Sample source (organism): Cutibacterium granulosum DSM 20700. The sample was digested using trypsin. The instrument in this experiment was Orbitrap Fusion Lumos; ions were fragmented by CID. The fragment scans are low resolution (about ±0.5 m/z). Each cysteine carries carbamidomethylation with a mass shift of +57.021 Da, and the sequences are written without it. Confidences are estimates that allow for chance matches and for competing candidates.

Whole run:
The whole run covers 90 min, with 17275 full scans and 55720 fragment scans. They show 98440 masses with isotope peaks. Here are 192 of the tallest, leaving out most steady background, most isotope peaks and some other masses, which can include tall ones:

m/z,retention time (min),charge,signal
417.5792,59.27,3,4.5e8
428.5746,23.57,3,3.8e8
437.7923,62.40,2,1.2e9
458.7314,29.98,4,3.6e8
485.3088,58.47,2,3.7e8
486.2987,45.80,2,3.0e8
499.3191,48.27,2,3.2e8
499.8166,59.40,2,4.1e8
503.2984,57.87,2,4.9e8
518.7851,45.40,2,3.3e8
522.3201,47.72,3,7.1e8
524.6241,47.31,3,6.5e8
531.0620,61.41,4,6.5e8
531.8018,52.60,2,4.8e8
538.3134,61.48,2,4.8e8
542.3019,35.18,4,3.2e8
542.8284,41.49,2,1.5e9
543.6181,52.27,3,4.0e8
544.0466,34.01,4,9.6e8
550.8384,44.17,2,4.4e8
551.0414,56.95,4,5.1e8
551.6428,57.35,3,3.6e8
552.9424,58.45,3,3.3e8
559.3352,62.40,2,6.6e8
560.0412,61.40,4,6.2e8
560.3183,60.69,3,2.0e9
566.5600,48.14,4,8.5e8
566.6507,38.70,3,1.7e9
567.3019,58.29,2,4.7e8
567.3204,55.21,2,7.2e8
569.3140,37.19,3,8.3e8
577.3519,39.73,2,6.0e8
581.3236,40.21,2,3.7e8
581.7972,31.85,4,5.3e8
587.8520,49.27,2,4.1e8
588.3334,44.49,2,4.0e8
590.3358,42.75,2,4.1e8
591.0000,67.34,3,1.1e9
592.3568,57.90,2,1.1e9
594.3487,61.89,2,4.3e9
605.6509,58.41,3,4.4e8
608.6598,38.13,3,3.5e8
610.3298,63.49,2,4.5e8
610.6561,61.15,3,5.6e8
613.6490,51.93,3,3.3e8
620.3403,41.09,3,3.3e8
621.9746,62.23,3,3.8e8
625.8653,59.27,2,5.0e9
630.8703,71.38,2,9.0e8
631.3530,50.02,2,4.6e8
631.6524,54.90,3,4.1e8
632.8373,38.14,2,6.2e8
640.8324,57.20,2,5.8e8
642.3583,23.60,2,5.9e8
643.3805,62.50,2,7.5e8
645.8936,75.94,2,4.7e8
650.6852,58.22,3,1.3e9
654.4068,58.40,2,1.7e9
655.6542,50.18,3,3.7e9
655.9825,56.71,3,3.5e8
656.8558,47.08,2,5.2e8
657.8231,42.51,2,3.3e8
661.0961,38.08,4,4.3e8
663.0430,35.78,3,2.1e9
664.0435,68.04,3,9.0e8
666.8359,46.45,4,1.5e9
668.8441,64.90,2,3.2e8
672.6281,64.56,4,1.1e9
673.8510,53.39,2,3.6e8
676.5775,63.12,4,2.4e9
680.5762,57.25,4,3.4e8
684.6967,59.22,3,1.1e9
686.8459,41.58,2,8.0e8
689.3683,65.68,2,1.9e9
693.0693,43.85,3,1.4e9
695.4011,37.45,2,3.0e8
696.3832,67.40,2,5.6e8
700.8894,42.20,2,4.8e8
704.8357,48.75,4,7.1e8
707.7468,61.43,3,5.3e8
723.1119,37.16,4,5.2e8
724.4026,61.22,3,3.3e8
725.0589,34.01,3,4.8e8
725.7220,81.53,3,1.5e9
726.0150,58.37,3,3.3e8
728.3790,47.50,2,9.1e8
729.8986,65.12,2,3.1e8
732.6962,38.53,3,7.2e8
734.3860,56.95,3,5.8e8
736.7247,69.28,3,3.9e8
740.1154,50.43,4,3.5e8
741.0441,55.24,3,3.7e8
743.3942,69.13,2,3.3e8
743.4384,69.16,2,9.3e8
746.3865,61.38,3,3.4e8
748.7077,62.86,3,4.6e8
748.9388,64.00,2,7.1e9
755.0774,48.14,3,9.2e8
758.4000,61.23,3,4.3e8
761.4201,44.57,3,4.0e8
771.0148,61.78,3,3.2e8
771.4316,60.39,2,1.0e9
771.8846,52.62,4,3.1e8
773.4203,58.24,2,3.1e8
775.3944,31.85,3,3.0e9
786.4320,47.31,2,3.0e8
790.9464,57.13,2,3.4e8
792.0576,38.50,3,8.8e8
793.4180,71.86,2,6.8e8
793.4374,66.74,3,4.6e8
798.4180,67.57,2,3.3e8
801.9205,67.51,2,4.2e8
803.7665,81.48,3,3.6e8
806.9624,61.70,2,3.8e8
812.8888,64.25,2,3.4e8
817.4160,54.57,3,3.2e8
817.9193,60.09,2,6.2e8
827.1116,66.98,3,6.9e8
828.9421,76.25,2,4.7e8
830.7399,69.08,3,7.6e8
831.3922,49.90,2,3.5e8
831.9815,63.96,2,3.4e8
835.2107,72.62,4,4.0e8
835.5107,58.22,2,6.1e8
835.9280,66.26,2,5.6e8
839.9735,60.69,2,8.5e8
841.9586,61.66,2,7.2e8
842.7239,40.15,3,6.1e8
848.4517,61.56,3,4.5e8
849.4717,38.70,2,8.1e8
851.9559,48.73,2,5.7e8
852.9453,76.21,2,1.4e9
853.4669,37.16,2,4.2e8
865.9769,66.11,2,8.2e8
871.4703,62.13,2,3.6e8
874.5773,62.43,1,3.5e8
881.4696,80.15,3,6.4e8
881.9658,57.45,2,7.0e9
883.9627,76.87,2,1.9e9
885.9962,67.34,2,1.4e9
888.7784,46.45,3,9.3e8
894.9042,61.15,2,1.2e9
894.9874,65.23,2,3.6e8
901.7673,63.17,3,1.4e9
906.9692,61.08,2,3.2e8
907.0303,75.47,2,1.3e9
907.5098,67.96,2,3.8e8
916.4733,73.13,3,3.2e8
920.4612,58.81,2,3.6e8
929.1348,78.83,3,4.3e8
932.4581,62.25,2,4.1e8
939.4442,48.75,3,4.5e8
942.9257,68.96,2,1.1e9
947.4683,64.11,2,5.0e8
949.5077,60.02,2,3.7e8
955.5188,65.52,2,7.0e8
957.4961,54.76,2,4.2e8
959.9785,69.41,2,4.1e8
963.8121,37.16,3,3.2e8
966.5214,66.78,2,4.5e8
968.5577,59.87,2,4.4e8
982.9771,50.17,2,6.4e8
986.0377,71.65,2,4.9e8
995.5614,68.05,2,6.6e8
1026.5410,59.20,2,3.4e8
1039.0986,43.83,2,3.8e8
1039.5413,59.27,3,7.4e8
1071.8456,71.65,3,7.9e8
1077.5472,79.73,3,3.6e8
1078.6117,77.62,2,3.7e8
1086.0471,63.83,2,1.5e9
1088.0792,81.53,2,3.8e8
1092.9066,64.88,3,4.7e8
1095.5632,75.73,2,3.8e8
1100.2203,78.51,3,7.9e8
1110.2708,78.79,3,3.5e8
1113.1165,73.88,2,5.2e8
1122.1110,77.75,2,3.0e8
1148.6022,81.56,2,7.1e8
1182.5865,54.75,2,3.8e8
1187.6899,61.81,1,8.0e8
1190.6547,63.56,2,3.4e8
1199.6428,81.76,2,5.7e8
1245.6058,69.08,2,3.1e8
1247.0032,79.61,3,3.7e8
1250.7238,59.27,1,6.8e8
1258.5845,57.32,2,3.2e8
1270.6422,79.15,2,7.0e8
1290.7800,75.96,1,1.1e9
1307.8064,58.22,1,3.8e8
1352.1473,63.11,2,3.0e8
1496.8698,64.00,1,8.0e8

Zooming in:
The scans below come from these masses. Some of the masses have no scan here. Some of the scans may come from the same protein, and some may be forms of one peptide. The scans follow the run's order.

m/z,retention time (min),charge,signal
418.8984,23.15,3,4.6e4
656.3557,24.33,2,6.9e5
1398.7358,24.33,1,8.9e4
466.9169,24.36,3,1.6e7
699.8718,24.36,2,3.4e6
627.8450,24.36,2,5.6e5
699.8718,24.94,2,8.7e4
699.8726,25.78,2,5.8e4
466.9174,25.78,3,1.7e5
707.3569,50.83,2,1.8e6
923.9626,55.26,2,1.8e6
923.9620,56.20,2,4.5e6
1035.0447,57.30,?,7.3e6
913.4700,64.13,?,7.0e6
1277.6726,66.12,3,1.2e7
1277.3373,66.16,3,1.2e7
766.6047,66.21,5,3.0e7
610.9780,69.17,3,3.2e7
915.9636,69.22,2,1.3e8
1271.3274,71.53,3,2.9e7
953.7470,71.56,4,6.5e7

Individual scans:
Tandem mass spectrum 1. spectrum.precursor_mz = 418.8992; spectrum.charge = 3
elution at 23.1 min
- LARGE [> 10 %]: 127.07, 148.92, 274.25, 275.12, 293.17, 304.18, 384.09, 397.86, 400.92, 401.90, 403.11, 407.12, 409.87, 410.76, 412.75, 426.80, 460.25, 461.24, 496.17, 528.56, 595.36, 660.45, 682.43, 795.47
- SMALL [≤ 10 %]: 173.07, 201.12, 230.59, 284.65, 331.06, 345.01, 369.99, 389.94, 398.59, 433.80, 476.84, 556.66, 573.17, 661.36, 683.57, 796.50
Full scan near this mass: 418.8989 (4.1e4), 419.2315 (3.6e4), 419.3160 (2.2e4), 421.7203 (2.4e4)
Top candidate: ASTHVVSIGVER
Confidence: 0.99
Other candidates: none
Protein: 3-oxoacyl-[acyl-carrier-protein] synthase 3 (H641_00814, U1FFC8)
Peaks accounted for: y4++ (230.59), y2 (304.18), y6++ (331.06), b8++ (398.59), b9++ (426.80), y4 (460.25), y4 isotope (461.24), b5 (496.17), b6 (595.36), y6 (660.45), y6 isotope (661.36), b7 (682.43), b7 isotope (683.57), b8 (795.47)

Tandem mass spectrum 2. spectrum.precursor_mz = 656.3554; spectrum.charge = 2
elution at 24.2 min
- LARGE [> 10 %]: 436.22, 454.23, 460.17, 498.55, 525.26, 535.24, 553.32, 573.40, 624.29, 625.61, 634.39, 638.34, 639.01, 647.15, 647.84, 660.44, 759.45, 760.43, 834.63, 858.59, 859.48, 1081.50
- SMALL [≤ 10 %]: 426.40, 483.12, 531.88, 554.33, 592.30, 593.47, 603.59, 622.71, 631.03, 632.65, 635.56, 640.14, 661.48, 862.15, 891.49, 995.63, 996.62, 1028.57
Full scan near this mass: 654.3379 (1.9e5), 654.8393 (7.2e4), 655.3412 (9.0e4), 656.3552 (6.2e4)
Against scan 1, this peptide measures about 57.02 Da heavier. The peaks in common include that scan's y4 and y6. Moved by the same mass: that scan's b5 to 553.32 (b6 here).
Top candidate: GASTHVVSIGVER
Confidence: 0.99
Other candidates: none
Protein: 3-oxoacyl-[acyl-carrier-protein] synthase 3 (H641_00814, U1FFC8)
Peaks accounted for: a5 (426.40), b5-H2O (436.22), b5 (454.23), y4 (460.17), y9++ (498.55), b6-H2O (535.24), b6 (553.32), b6 isotope (554.33), y5 (573.40), y11++ (592.30), b7-H2O (634.39), b7-H2O isotope (635.56), y6 (660.44), y6 isotope (661.48), y7 (759.45), y7 isotope (760.43), y8 (858.59), y8 isotope (859.48), b10-H2O (891.49), y9 (995.63)

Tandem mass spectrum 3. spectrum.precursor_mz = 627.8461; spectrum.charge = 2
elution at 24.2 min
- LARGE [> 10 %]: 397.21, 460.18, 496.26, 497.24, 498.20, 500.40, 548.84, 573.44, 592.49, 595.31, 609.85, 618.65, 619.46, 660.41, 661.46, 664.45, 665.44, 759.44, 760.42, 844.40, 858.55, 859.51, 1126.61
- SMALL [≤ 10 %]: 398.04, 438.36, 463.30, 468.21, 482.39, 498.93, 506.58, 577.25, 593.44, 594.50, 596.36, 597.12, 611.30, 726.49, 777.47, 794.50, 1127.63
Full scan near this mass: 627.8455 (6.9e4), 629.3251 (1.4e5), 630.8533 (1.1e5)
The same neutral mass as scan 1, at another charge. Shared peaks include that scan's b5, b6, y4 and y6.
Top candidate: ASTHVVSIGVER
Confidence: 0.99
Other candidates: none
Protein: 3-oxoacyl-[acyl-carrier-protein] synthase 3 (H641_00814, U1FFC8)
Peaks accounted for: b4 (397.21), b4 isotope (398.04), y4 (460.18), a5 (468.21), b5 (496.26), b5 isotope (497.24), y10++ (548.84), y5 (573.44), b6-H2O (577.25), y11++ (592.49), b6 (595.31), b6 isotope (596.36), prec-H2O++ (618.65), y6 (660.41), y6 isotope (661.46), b7-H2O (664.45), y7 (759.44), y7 isotope (760.42), b8-H2O (777.47), y8 (858.55), y8 isotope (859.51)

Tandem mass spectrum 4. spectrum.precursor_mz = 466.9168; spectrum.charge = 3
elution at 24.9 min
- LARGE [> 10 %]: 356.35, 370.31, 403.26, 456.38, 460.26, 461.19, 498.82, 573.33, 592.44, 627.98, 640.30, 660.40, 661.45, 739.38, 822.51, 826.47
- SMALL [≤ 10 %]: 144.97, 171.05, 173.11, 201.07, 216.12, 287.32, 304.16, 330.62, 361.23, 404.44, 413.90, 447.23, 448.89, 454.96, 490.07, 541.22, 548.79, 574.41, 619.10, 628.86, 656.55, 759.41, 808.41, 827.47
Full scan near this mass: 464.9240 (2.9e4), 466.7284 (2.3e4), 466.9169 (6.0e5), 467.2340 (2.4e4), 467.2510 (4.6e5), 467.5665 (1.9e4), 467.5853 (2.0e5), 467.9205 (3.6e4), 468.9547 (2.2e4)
Compared with scan 2, this peptide measures about 87.03 Da heavier. The two peak together, so the shorter may have broken off the longer in the ion source. Shared peaks include scan 2's y4, y5, y6, y7 and y11++. Shifted by that mass: scan 2's b5 to 541.22 (b6 here), b6 to 640.30 (b7 here).
Top candidate: SGASTHVVSIGVER
Confidence: 0.99
Other candidates: none
Protein: 3-oxoacyl-[acyl-carrier-protein] synthase 3 (H641_00814, U1FFC8)
Peaks accounted for: b2 (144.97), b3 (216.12), y2 (304.16), y6++ (330.62), b8-H2O++ (361.23), b8++ (370.31), y3 (403.26), y3 isotope (404.44), b9++ (413.90), y4 (460.26), y4 isotope (461.19), b6 (541.22), y5 (573.33), y5 isotope (574.41), y11++ (592.44), y12++ (627.98), b7 (640.30), y13++ (656.55), y6 (660.40), y6 isotope (661.45), b8 (739.38), y7 (759.41), b9-H2O (808.41), b9 (826.47), b9 isotope (827.47)

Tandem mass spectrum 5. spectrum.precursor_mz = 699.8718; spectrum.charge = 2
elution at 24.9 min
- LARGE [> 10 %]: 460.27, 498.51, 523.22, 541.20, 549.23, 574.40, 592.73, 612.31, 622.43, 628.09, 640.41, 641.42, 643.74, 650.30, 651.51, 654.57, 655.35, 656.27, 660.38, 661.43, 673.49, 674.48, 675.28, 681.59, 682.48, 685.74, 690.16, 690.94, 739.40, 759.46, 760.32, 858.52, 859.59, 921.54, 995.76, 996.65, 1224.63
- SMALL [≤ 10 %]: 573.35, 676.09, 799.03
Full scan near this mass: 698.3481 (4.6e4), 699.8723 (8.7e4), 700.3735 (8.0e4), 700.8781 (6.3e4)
Same neutral mass as scan 4, at another charge and at about the same time. Shared peaks include scan 4's b6, b7, b8, y4, y5, y6, y7 and y12++.
Top candidate: SGASTHVVSIGVER
Confidence: 0.99
Other candidates: none
Protein: 3-oxoacyl-[acyl-carrier-protein] synthase 3 (H641_00814, U1FFC8)
Peaks accounted for: y4 (460.27), y9++ (498.51), b6-H2O (523.22), b6 (541.20), y5 (573.35), a7 (612.31), y12++ (628.09), b7 (640.41), b7 isotope (641.42), y6 (660.38), y6 isotope (661.43), prec-H2O++ (690.94), b8 (739.40), y7 (759.46), y7 isotope (760.32), y8 (858.52), y8 isotope (859.59), b10-H2O (921.54), y9 (995.76), y9 isotope (996.65), b13 (1224.63)

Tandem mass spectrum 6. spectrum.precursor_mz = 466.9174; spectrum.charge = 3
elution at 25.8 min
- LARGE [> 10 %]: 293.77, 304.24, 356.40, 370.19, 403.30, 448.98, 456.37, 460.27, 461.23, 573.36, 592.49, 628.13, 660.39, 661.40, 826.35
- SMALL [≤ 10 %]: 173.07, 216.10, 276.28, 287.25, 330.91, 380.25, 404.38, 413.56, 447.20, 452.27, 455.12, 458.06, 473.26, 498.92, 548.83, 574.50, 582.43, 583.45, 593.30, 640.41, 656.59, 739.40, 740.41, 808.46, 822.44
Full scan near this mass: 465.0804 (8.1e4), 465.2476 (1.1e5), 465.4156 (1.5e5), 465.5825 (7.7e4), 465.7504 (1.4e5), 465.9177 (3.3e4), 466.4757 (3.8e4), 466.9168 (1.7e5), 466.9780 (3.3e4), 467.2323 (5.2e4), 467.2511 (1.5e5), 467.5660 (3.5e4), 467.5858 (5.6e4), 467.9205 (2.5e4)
Same neutral mass as scan 5, in a different charge state. Recurring here: that scan's b7, b8, y4, y5, y6 and y12++.
Top candidate: SGASTHVVSIGVER
Confidence: 0.99
Other candidates: none
Protein: 3-oxoacyl-[acyl-carrier-protein] synthase 3 (H641_00814, U1FFC8)
Peaks accounted for: b3 (216.10), y5++ or y2-NH3 (287.25), y2 (304.24), y6++ (330.91), b8++ (370.19), y7++ (380.25), y3 (403.30), y4 (460.27), y4 isotope (461.23), y5 (573.36), y5 isotope (574.50), y11++ (592.49), y12++ (628.13), b7 (640.41), y13++ (656.59), y6 (660.39), y6 isotope (661.40), b8 (739.40), b9-H2O (808.46), b9 (826.35)

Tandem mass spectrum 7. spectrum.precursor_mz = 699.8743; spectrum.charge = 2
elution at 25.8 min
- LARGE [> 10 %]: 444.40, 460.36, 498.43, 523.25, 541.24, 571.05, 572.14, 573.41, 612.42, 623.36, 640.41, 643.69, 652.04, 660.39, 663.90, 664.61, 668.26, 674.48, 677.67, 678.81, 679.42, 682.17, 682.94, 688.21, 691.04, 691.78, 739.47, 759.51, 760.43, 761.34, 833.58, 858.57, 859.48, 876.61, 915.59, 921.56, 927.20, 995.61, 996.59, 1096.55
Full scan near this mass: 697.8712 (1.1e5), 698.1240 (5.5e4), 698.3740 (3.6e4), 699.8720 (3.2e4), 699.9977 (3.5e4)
Same neutral mass as scan 6, at another charge and at about the same time. The peaks in common include that scan's b7, b8, y4, y5 and y6.
Top candidate: SGASTHVVSIGVER
Confidence: 0.99
Other candidates: none
Protein: 3-oxoacyl-[acyl-carrier-protein] synthase 3 (H641_00814, U1FFC8)
Peaks accounted for: y4 (460.36), y9++ (498.43), b6-H2O (523.25), b6 (541.24), y5 (573.41), a7 (612.42), b7 (640.41), y6 (660.39), prec-H2O++ (691.04), b8 (739.47), y7 (759.51), y7 isotope (760.43), y8 (858.57), y8 isotope (859.48), b10-H2O (921.56), y9 (995.61), b11 (996.59), y10 (1096.55)

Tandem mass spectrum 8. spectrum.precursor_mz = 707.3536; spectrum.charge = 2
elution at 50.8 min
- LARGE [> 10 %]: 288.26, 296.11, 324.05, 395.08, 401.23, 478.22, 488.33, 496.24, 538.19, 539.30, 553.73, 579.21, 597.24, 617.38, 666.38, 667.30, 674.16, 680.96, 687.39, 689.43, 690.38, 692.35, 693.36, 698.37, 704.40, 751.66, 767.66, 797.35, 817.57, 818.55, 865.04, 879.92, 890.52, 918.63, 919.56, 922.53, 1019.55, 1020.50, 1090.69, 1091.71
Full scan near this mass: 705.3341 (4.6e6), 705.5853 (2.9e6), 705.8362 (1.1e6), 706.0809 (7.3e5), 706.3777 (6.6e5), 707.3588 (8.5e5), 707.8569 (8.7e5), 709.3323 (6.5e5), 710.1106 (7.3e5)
Top candidate: CYATTLSESLIR
Confidence: 0.99
Other candidates: none
Protein: 3-oxoacyl-[acyl-carrier-protein] synthase 3 (H641_00814, U1FFC8)
Peaks accounted for: y2 (288.26), a2 (296.11), b2 (324.05), b3 (395.08), y3 (401.23), b4-H2O (478.22), y4 (488.33), b4 (496.24), b5-H2O (579.21), b5 (597.24), y5 (617.38), y6-NH3 (687.39), b6-H2O (692.35), prec-H2O++ (698.37), y6 (704.40), b7 (797.35), y7 (817.57), y7 isotope (818.55), y8 (918.63), y8 isotope (919.56), y9 (1019.55), y9 isotope (1020.50), y10 (1090.69), y10 isotope (1091.71)

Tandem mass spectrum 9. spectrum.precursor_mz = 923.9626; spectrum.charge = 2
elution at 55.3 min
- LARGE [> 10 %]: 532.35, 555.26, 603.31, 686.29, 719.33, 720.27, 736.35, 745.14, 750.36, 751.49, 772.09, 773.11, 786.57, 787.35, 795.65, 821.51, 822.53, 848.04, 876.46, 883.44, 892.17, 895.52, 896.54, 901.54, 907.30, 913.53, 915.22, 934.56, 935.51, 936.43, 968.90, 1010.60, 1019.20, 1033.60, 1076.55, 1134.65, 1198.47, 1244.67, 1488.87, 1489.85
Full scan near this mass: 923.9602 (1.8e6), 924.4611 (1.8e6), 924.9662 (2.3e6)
Top candidate: WATPEQTVIAM(+15.99)ASQAAR
Confidence: 0.99
Other candidates: none
Protein: 3-oxoacyl-[acyl-carrier-protein] synthase 3 (H641_00814, U1FFC8)
Peaks accounted for: y5 (532.35), y6 (603.31), y14++ (745.14), y7 (750.36), y7 isotope (751.49), y15-H2O++ or a7 (786.57), y15++ (795.65), y8 (821.51), y8 isotope (822.53), b8-H2O (895.52), b8-NH3 (896.54), b8 (913.53), prec-H2O++ (915.22), y9 (934.56), y9 isotope (935.51), y10 (1033.60), y11 (1134.65), b11 (1244.67), y14 (1488.87)

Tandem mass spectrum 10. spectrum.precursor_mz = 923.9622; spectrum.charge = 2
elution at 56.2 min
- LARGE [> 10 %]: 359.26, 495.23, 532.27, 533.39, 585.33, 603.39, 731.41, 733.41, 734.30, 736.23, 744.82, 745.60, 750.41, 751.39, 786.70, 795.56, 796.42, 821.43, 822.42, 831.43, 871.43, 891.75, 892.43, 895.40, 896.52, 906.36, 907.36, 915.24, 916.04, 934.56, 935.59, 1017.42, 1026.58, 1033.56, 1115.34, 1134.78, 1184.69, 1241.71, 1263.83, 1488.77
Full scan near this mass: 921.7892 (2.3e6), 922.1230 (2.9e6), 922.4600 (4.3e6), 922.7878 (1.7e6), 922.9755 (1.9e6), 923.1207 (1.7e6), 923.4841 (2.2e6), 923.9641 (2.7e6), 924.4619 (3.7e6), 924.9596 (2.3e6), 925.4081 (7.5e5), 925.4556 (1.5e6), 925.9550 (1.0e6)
The same precursor as scan 9. Shared peaks include that scan's y7, y8, y9, y10, y11, y14, y14++ and y15++.
Top candidate: WATPEQTVIAM(+15.99)ASQAAR
Confidence: 0.99
Other candidates: none
Protein: 3-oxoacyl-[acyl-carrier-protein] synthase 3 (H641_00814, U1FFC8)
Peaks accounted for: b3 (359.26), y5 (532.27), b5 (585.33), y6 (603.39), y7-NH3 (733.41), y14++ (744.82), y7 (750.41), y7 isotope (751.39), y15++ (795.56), y8 (821.43), b8-H2O (895.40), b8-NH3 (896.52), prec-H2O++ (915.24), y9 (934.56), y9 isotope (935.59), b9 (1026.58), y10 (1033.56), y11 (1134.78), y14 (1488.77)

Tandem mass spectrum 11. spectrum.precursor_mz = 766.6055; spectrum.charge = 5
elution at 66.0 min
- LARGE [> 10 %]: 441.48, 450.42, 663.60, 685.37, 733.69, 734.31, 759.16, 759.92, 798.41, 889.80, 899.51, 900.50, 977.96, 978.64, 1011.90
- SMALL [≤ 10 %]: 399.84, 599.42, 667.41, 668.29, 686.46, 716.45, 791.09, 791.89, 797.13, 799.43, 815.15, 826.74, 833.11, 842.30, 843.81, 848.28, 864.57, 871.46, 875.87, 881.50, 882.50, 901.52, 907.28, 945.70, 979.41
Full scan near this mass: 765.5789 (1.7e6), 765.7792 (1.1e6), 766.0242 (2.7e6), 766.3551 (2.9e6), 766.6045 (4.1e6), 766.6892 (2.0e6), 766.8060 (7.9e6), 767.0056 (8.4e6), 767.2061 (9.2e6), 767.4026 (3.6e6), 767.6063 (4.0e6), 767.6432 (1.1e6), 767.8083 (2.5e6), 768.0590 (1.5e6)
Top candidate: QAIEDAGLTPDQIDTVIIASVSHHRPSPSLATYVAR
Confidence: 0.60
Other candidates: none
Protein: 3-oxoacyl-[acyl-carrier-protein] synthase 3 (H641_00814, U1FFC8), if the peptide is right
Peaks accounted for: b9++ (450.42), b7-H2O (667.41), b7-NH3 (668.29), b7 (685.37), b8 (798.41), b8 isotope (799.43), b9-H2O (881.50), y16++ (889.80), b9 (899.51), b9 isotope (900.50), b10-H2O (978.64)

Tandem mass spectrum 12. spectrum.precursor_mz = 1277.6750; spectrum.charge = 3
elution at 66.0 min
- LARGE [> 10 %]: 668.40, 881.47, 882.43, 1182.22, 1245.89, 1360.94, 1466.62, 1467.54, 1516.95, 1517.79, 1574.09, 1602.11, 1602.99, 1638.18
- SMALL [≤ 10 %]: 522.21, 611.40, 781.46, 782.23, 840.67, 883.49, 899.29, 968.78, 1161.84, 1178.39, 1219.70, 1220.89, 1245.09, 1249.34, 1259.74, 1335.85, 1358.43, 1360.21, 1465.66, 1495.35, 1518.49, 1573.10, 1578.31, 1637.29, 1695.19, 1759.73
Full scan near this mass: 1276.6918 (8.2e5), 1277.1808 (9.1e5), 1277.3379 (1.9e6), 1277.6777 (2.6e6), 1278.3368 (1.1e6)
Top candidate: QAIEDAGLTPDQ(+0.98)IDTVIIASVSHHRPSPSLATYVAR isolated at M+1
Confidence: 0.55
Other candidates: QAIEDAGLTPDQIDTVIIASVSHHRPSPSLATYVAR isolated at M+2 (0.30)
Protein: 3-oxoacyl-[acyl-carrier-protein] synthase 3 (H641_00814, U1FFC8)
Fragments explained for the first candidate: b6-NH3 (611.40), b7-NH3 or b13-H2O++ (668.40), b8-NH3 (781.46), b9-H2O (881.47), b9-NH3 (882.43), b9-NH3 isotope (883.49), b9 (899.29), y18++ (968.78), y11 (1161.84), b35+++ (1219.70), y25++ (1360.21), y27++ (1466.62), y28++ (1516.95), y30++ (1602.11), y31++ (1637.29), y32++ (1695.19)

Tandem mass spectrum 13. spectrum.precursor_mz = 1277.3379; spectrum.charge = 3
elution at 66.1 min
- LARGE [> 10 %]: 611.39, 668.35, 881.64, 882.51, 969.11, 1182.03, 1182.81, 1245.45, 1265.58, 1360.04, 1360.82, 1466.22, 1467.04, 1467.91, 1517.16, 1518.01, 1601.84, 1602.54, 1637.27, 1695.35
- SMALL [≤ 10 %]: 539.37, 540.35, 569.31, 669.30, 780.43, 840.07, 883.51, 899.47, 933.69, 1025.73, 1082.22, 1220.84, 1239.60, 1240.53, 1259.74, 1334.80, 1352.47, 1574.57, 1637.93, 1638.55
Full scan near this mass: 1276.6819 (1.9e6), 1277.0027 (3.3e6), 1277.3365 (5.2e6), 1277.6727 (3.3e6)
Top candidate: QAIEDAGLTPDQIDTVIIASVSHHR(+0.98)PSPSLATYVAR
Confidence: 0.30
Other candidates: none
Protein: 3-oxoacyl-[acyl-carrier-protein] synthase 3 (H641_00814, U1FFC8), if the peptide is right
Peaks accounted for: b5-H2O (539.37), b5-NH3 (540.35), b6-NH3 or b12-H2O++ (611.39), b7-NH3 (668.35), b7-NH3 isotope (669.30), b8-H2O (780.43), b9-NH3 (882.51), b9-NH3 isotope (883.51), b9 (899.47), y17++ (933.69), y18++ (969.11), y19++ (1025.73), y20++ (1082.22), y22++ (1182.03), b12 (1239.60), b12 isotope (1240.53), b13-H2O (1334.80), b13 (1352.47), y25++ (1360.04), y27++ (1466.22), y28++ (1517.16), y30++ (1601.84), y31++ (1637.27), y32++ (1695.35)

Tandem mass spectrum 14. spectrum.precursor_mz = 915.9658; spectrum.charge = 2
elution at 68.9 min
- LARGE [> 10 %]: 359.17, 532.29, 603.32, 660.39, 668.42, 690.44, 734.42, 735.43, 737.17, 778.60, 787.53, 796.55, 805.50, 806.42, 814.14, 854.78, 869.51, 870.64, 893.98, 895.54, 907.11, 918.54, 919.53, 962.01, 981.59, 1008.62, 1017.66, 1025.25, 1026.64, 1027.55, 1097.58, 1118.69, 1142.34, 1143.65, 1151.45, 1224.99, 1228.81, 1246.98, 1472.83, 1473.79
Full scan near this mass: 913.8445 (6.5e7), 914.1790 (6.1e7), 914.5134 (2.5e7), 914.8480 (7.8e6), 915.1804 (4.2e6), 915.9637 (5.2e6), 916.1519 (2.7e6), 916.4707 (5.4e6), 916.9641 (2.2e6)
Against scan 10, this peptide measures about 15.99 Da lighter. Shared peaks include that scan's b3, b9, y5 and y6. Shifted by that mass: that scan's y7 to 734.42, y8 to 805.50, y9 to 918.54, y10 to 1017.66, y11 to 1118.69.
Top candidate: WATPEQTVIAMASQAAR
Confidence: 0.99
Other candidates: none
Protein: 3-oxoacyl-[acyl-carrier-protein] synthase 3 (H641_00814, U1FFC8)
Peaks accounted for: b3 (359.17), y5 (532.29), y6 (603.32), y7 (734.42), y7 isotope (735.43), y14++ (737.17), y15++ (787.53), b7-H2O (796.55), y8 (805.50), y8 isotope (806.42), y16-H2O++ (814.14), b8-H2O (895.54), prec-H2O++ (907.11), y9 (918.54), y9 isotope (919.53), b9-H2O (1008.62), y10 (1017.66), b9 (1026.64), b9 isotope (1027.55), b10 (1097.58), y11 (1118.69), b11 or y12-H2O (1228.81), y14 (1472.83), y14 isotope (1473.79)

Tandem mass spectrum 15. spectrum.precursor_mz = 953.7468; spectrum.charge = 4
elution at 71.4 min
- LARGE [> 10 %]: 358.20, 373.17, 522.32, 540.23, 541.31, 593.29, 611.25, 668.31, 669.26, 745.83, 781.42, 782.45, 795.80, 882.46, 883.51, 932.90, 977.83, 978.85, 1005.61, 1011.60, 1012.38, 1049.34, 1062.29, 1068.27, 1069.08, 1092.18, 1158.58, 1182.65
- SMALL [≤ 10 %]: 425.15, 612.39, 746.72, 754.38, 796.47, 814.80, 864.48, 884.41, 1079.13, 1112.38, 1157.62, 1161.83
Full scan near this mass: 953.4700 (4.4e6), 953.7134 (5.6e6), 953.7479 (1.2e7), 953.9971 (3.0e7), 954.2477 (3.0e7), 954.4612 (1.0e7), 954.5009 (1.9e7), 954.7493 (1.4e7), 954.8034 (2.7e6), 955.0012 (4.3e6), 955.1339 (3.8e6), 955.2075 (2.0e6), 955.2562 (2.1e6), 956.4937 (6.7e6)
Top candidate: (-17.03)-QAIEDAGLTPDQIDTVIIASVSHHRPSPSLATYVAR
Confidence: 0.90
Other candidates: none
Protein: 3-oxoacyl-[acyl-carrier-protein] synthase 3 (H641_00814, U1FFC8)
Peaks accounted for: b4 (425.15), b5-H2O (522.32), b5 (540.23), b5 isotope (541.31), b6-H2O (593.29), b6 (611.25), b6 isotope (612.39), b7 (668.31), b7 isotope (669.26), y21+++ (754.38), b8 (781.42), b8 isotope (782.45), y14++ (796.47), b9-H2O or y24+++ (864.48), b9 (882.46), b9 isotope (883.51), y27+++ (977.83), y28+++ (1011.60), y11 (1161.83)

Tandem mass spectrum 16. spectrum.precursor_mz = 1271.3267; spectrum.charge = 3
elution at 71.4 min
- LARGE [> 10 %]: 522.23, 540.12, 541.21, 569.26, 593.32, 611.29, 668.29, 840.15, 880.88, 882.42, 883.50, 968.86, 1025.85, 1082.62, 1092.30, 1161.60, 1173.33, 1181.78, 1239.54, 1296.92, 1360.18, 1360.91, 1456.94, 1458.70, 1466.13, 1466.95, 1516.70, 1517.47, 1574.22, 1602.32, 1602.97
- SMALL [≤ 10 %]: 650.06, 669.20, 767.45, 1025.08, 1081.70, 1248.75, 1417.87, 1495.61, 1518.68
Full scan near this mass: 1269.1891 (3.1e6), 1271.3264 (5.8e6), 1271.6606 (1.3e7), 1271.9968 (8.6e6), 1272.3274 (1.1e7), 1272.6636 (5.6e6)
Same neutral mass as scan 15, at another charge and at about the same time. Shared peaks include that scan's b5, b6, b7, b9 and y11.
Top candidate: (-17.03)-QAIEDAGLTPDQIDTVIIASVSHHRPSPSLATYVAR
Confidence: 0.90
Other candidates: none
Protein: 3-oxoacyl-[acyl-carrier-protein] synthase 3 (H641_00814, U1FFC8)
Peaks accounted for: b5-H2O (522.23), b5 (540.12), b6-H2O (593.32), b6 (611.29), b7 (668.29), b7 isotope (669.20), y15++ (840.15), b9 (882.42), y18++ (968.86), y19++ (1025.08), y20++ (1081.70), y11 (1161.60), y22++ (1181.78), y25++ (1360.18), y27-H2O++ (1456.94), y27++ (1466.13), y28++ (1516.70), b31++ (1602.32)

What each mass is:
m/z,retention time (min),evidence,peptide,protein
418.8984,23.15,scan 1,ASTHVVSIGVER,3-oxoacyl-[acyl-carrier-protein] synthase 3 (U1FFC8)
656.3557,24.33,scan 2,GASTHVVSIGVER,3-oxoacyl-[acyl-carrier-protein] synthase 3 (U1FFC8)
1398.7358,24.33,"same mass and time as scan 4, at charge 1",SGASTHVVSIGVER,3-oxoacyl-[acyl-carrier-protein] synthase 3 (U1FFC8)
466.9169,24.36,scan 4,SGASTHVVSIGVER,3-oxoacyl-[acyl-carrier-protein] synthase 3 (U1FFC8)
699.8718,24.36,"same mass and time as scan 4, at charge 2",SGASTHVVSIGVER,3-oxoacyl-[acyl-carrier-protein] synthase 3 (U1FFC8)
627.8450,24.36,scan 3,ASTHVVSIGVER,3-oxoacyl-[acyl-carrier-protein] synthase 3 (U1FFC8)
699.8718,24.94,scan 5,SGASTHVVSIGVER,3-oxoacyl-[acyl-carrier-protein] synthase 3 (U1FFC8)
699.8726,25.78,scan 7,SGASTHVVSIGVER,3-oxoacyl-[acyl-carrier-protein] synthase 3 (U1FFC8)
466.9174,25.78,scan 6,SGASTHVVSIGVER,3-oxoacyl-[acyl-carrier-protein] synthase 3 (U1FFC8)
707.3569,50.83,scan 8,CYATTLSESLIR,3-oxoacyl-[acyl-carrier-protein] synthase 3 (U1FFC8)
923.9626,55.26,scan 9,WATPEQTVIAM(+15.99)ASQAAR,3-oxoacyl-[acyl-carrier-protein] synthase 3 (U1FFC8)
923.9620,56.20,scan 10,WATPEQTVIAM(+15.99)ASQAAR,3-oxoacyl-[acyl-carrier-protein] synthase 3 (U1FFC8)
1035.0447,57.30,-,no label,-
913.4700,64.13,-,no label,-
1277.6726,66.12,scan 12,QAIEDAGLTPDQ(+0.98)IDTVIIASVSHHRPSPSLATYVAR isolated at M+1 (uncertain),3-oxoacyl-[acyl-carrier-protein] synthase 3 (U1FFC8)
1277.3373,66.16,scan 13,QAIEDAGLTPDQIDTVIIASVSHHR(+0.98)PSPSLATYVAR (only a guess),"3-oxoacyl-[acyl-carrier-protein] synthase 3 (U1FFC8), if the peptide is right"
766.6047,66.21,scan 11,QAIEDAGLTPDQIDTVIIASVSHHRPSPSLATYVAR (uncertain),"3-oxoacyl-[acyl-carrier-protein] synthase 3 (U1FFC8), if the peptide is right"
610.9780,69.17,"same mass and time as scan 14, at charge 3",WATPEQTVIAMASQAAR,3-oxoacyl-[acyl-carrier-protein] synthase 3 (U1FFC8)
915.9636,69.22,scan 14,WATPEQTVIAMASQAAR,3-oxoacyl-[acyl-carrier-protein] synthase 3 (U1FFC8)
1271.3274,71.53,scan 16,(-17.03)-QAIEDAGLTPDQIDTVIIASVSHHRPSPSLATYVAR,3-oxoacyl-[acyl-carrier-protein] synthase 3 (U1FFC8)
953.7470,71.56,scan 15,(-17.03)-QAIEDAGLTPDQIDTVIIASVSHHRPSPSLATYVAR,3-oxoacyl-[acyl-carrier-protein] synthase 3 (U1FFC8)

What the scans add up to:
- Scans 1, 2, 3, 4, 5, 6, 7, 8, 9, 10, 12, 14, 15 and 16: 6 peptides of 3-oxoacyl-[acyl-carrier-protein] synthase 3 (H641_00814, U1FFC8). These scans cover residues 56-108 and 128-153 of its 334 residues. Scans 11 and 13 may belong here too.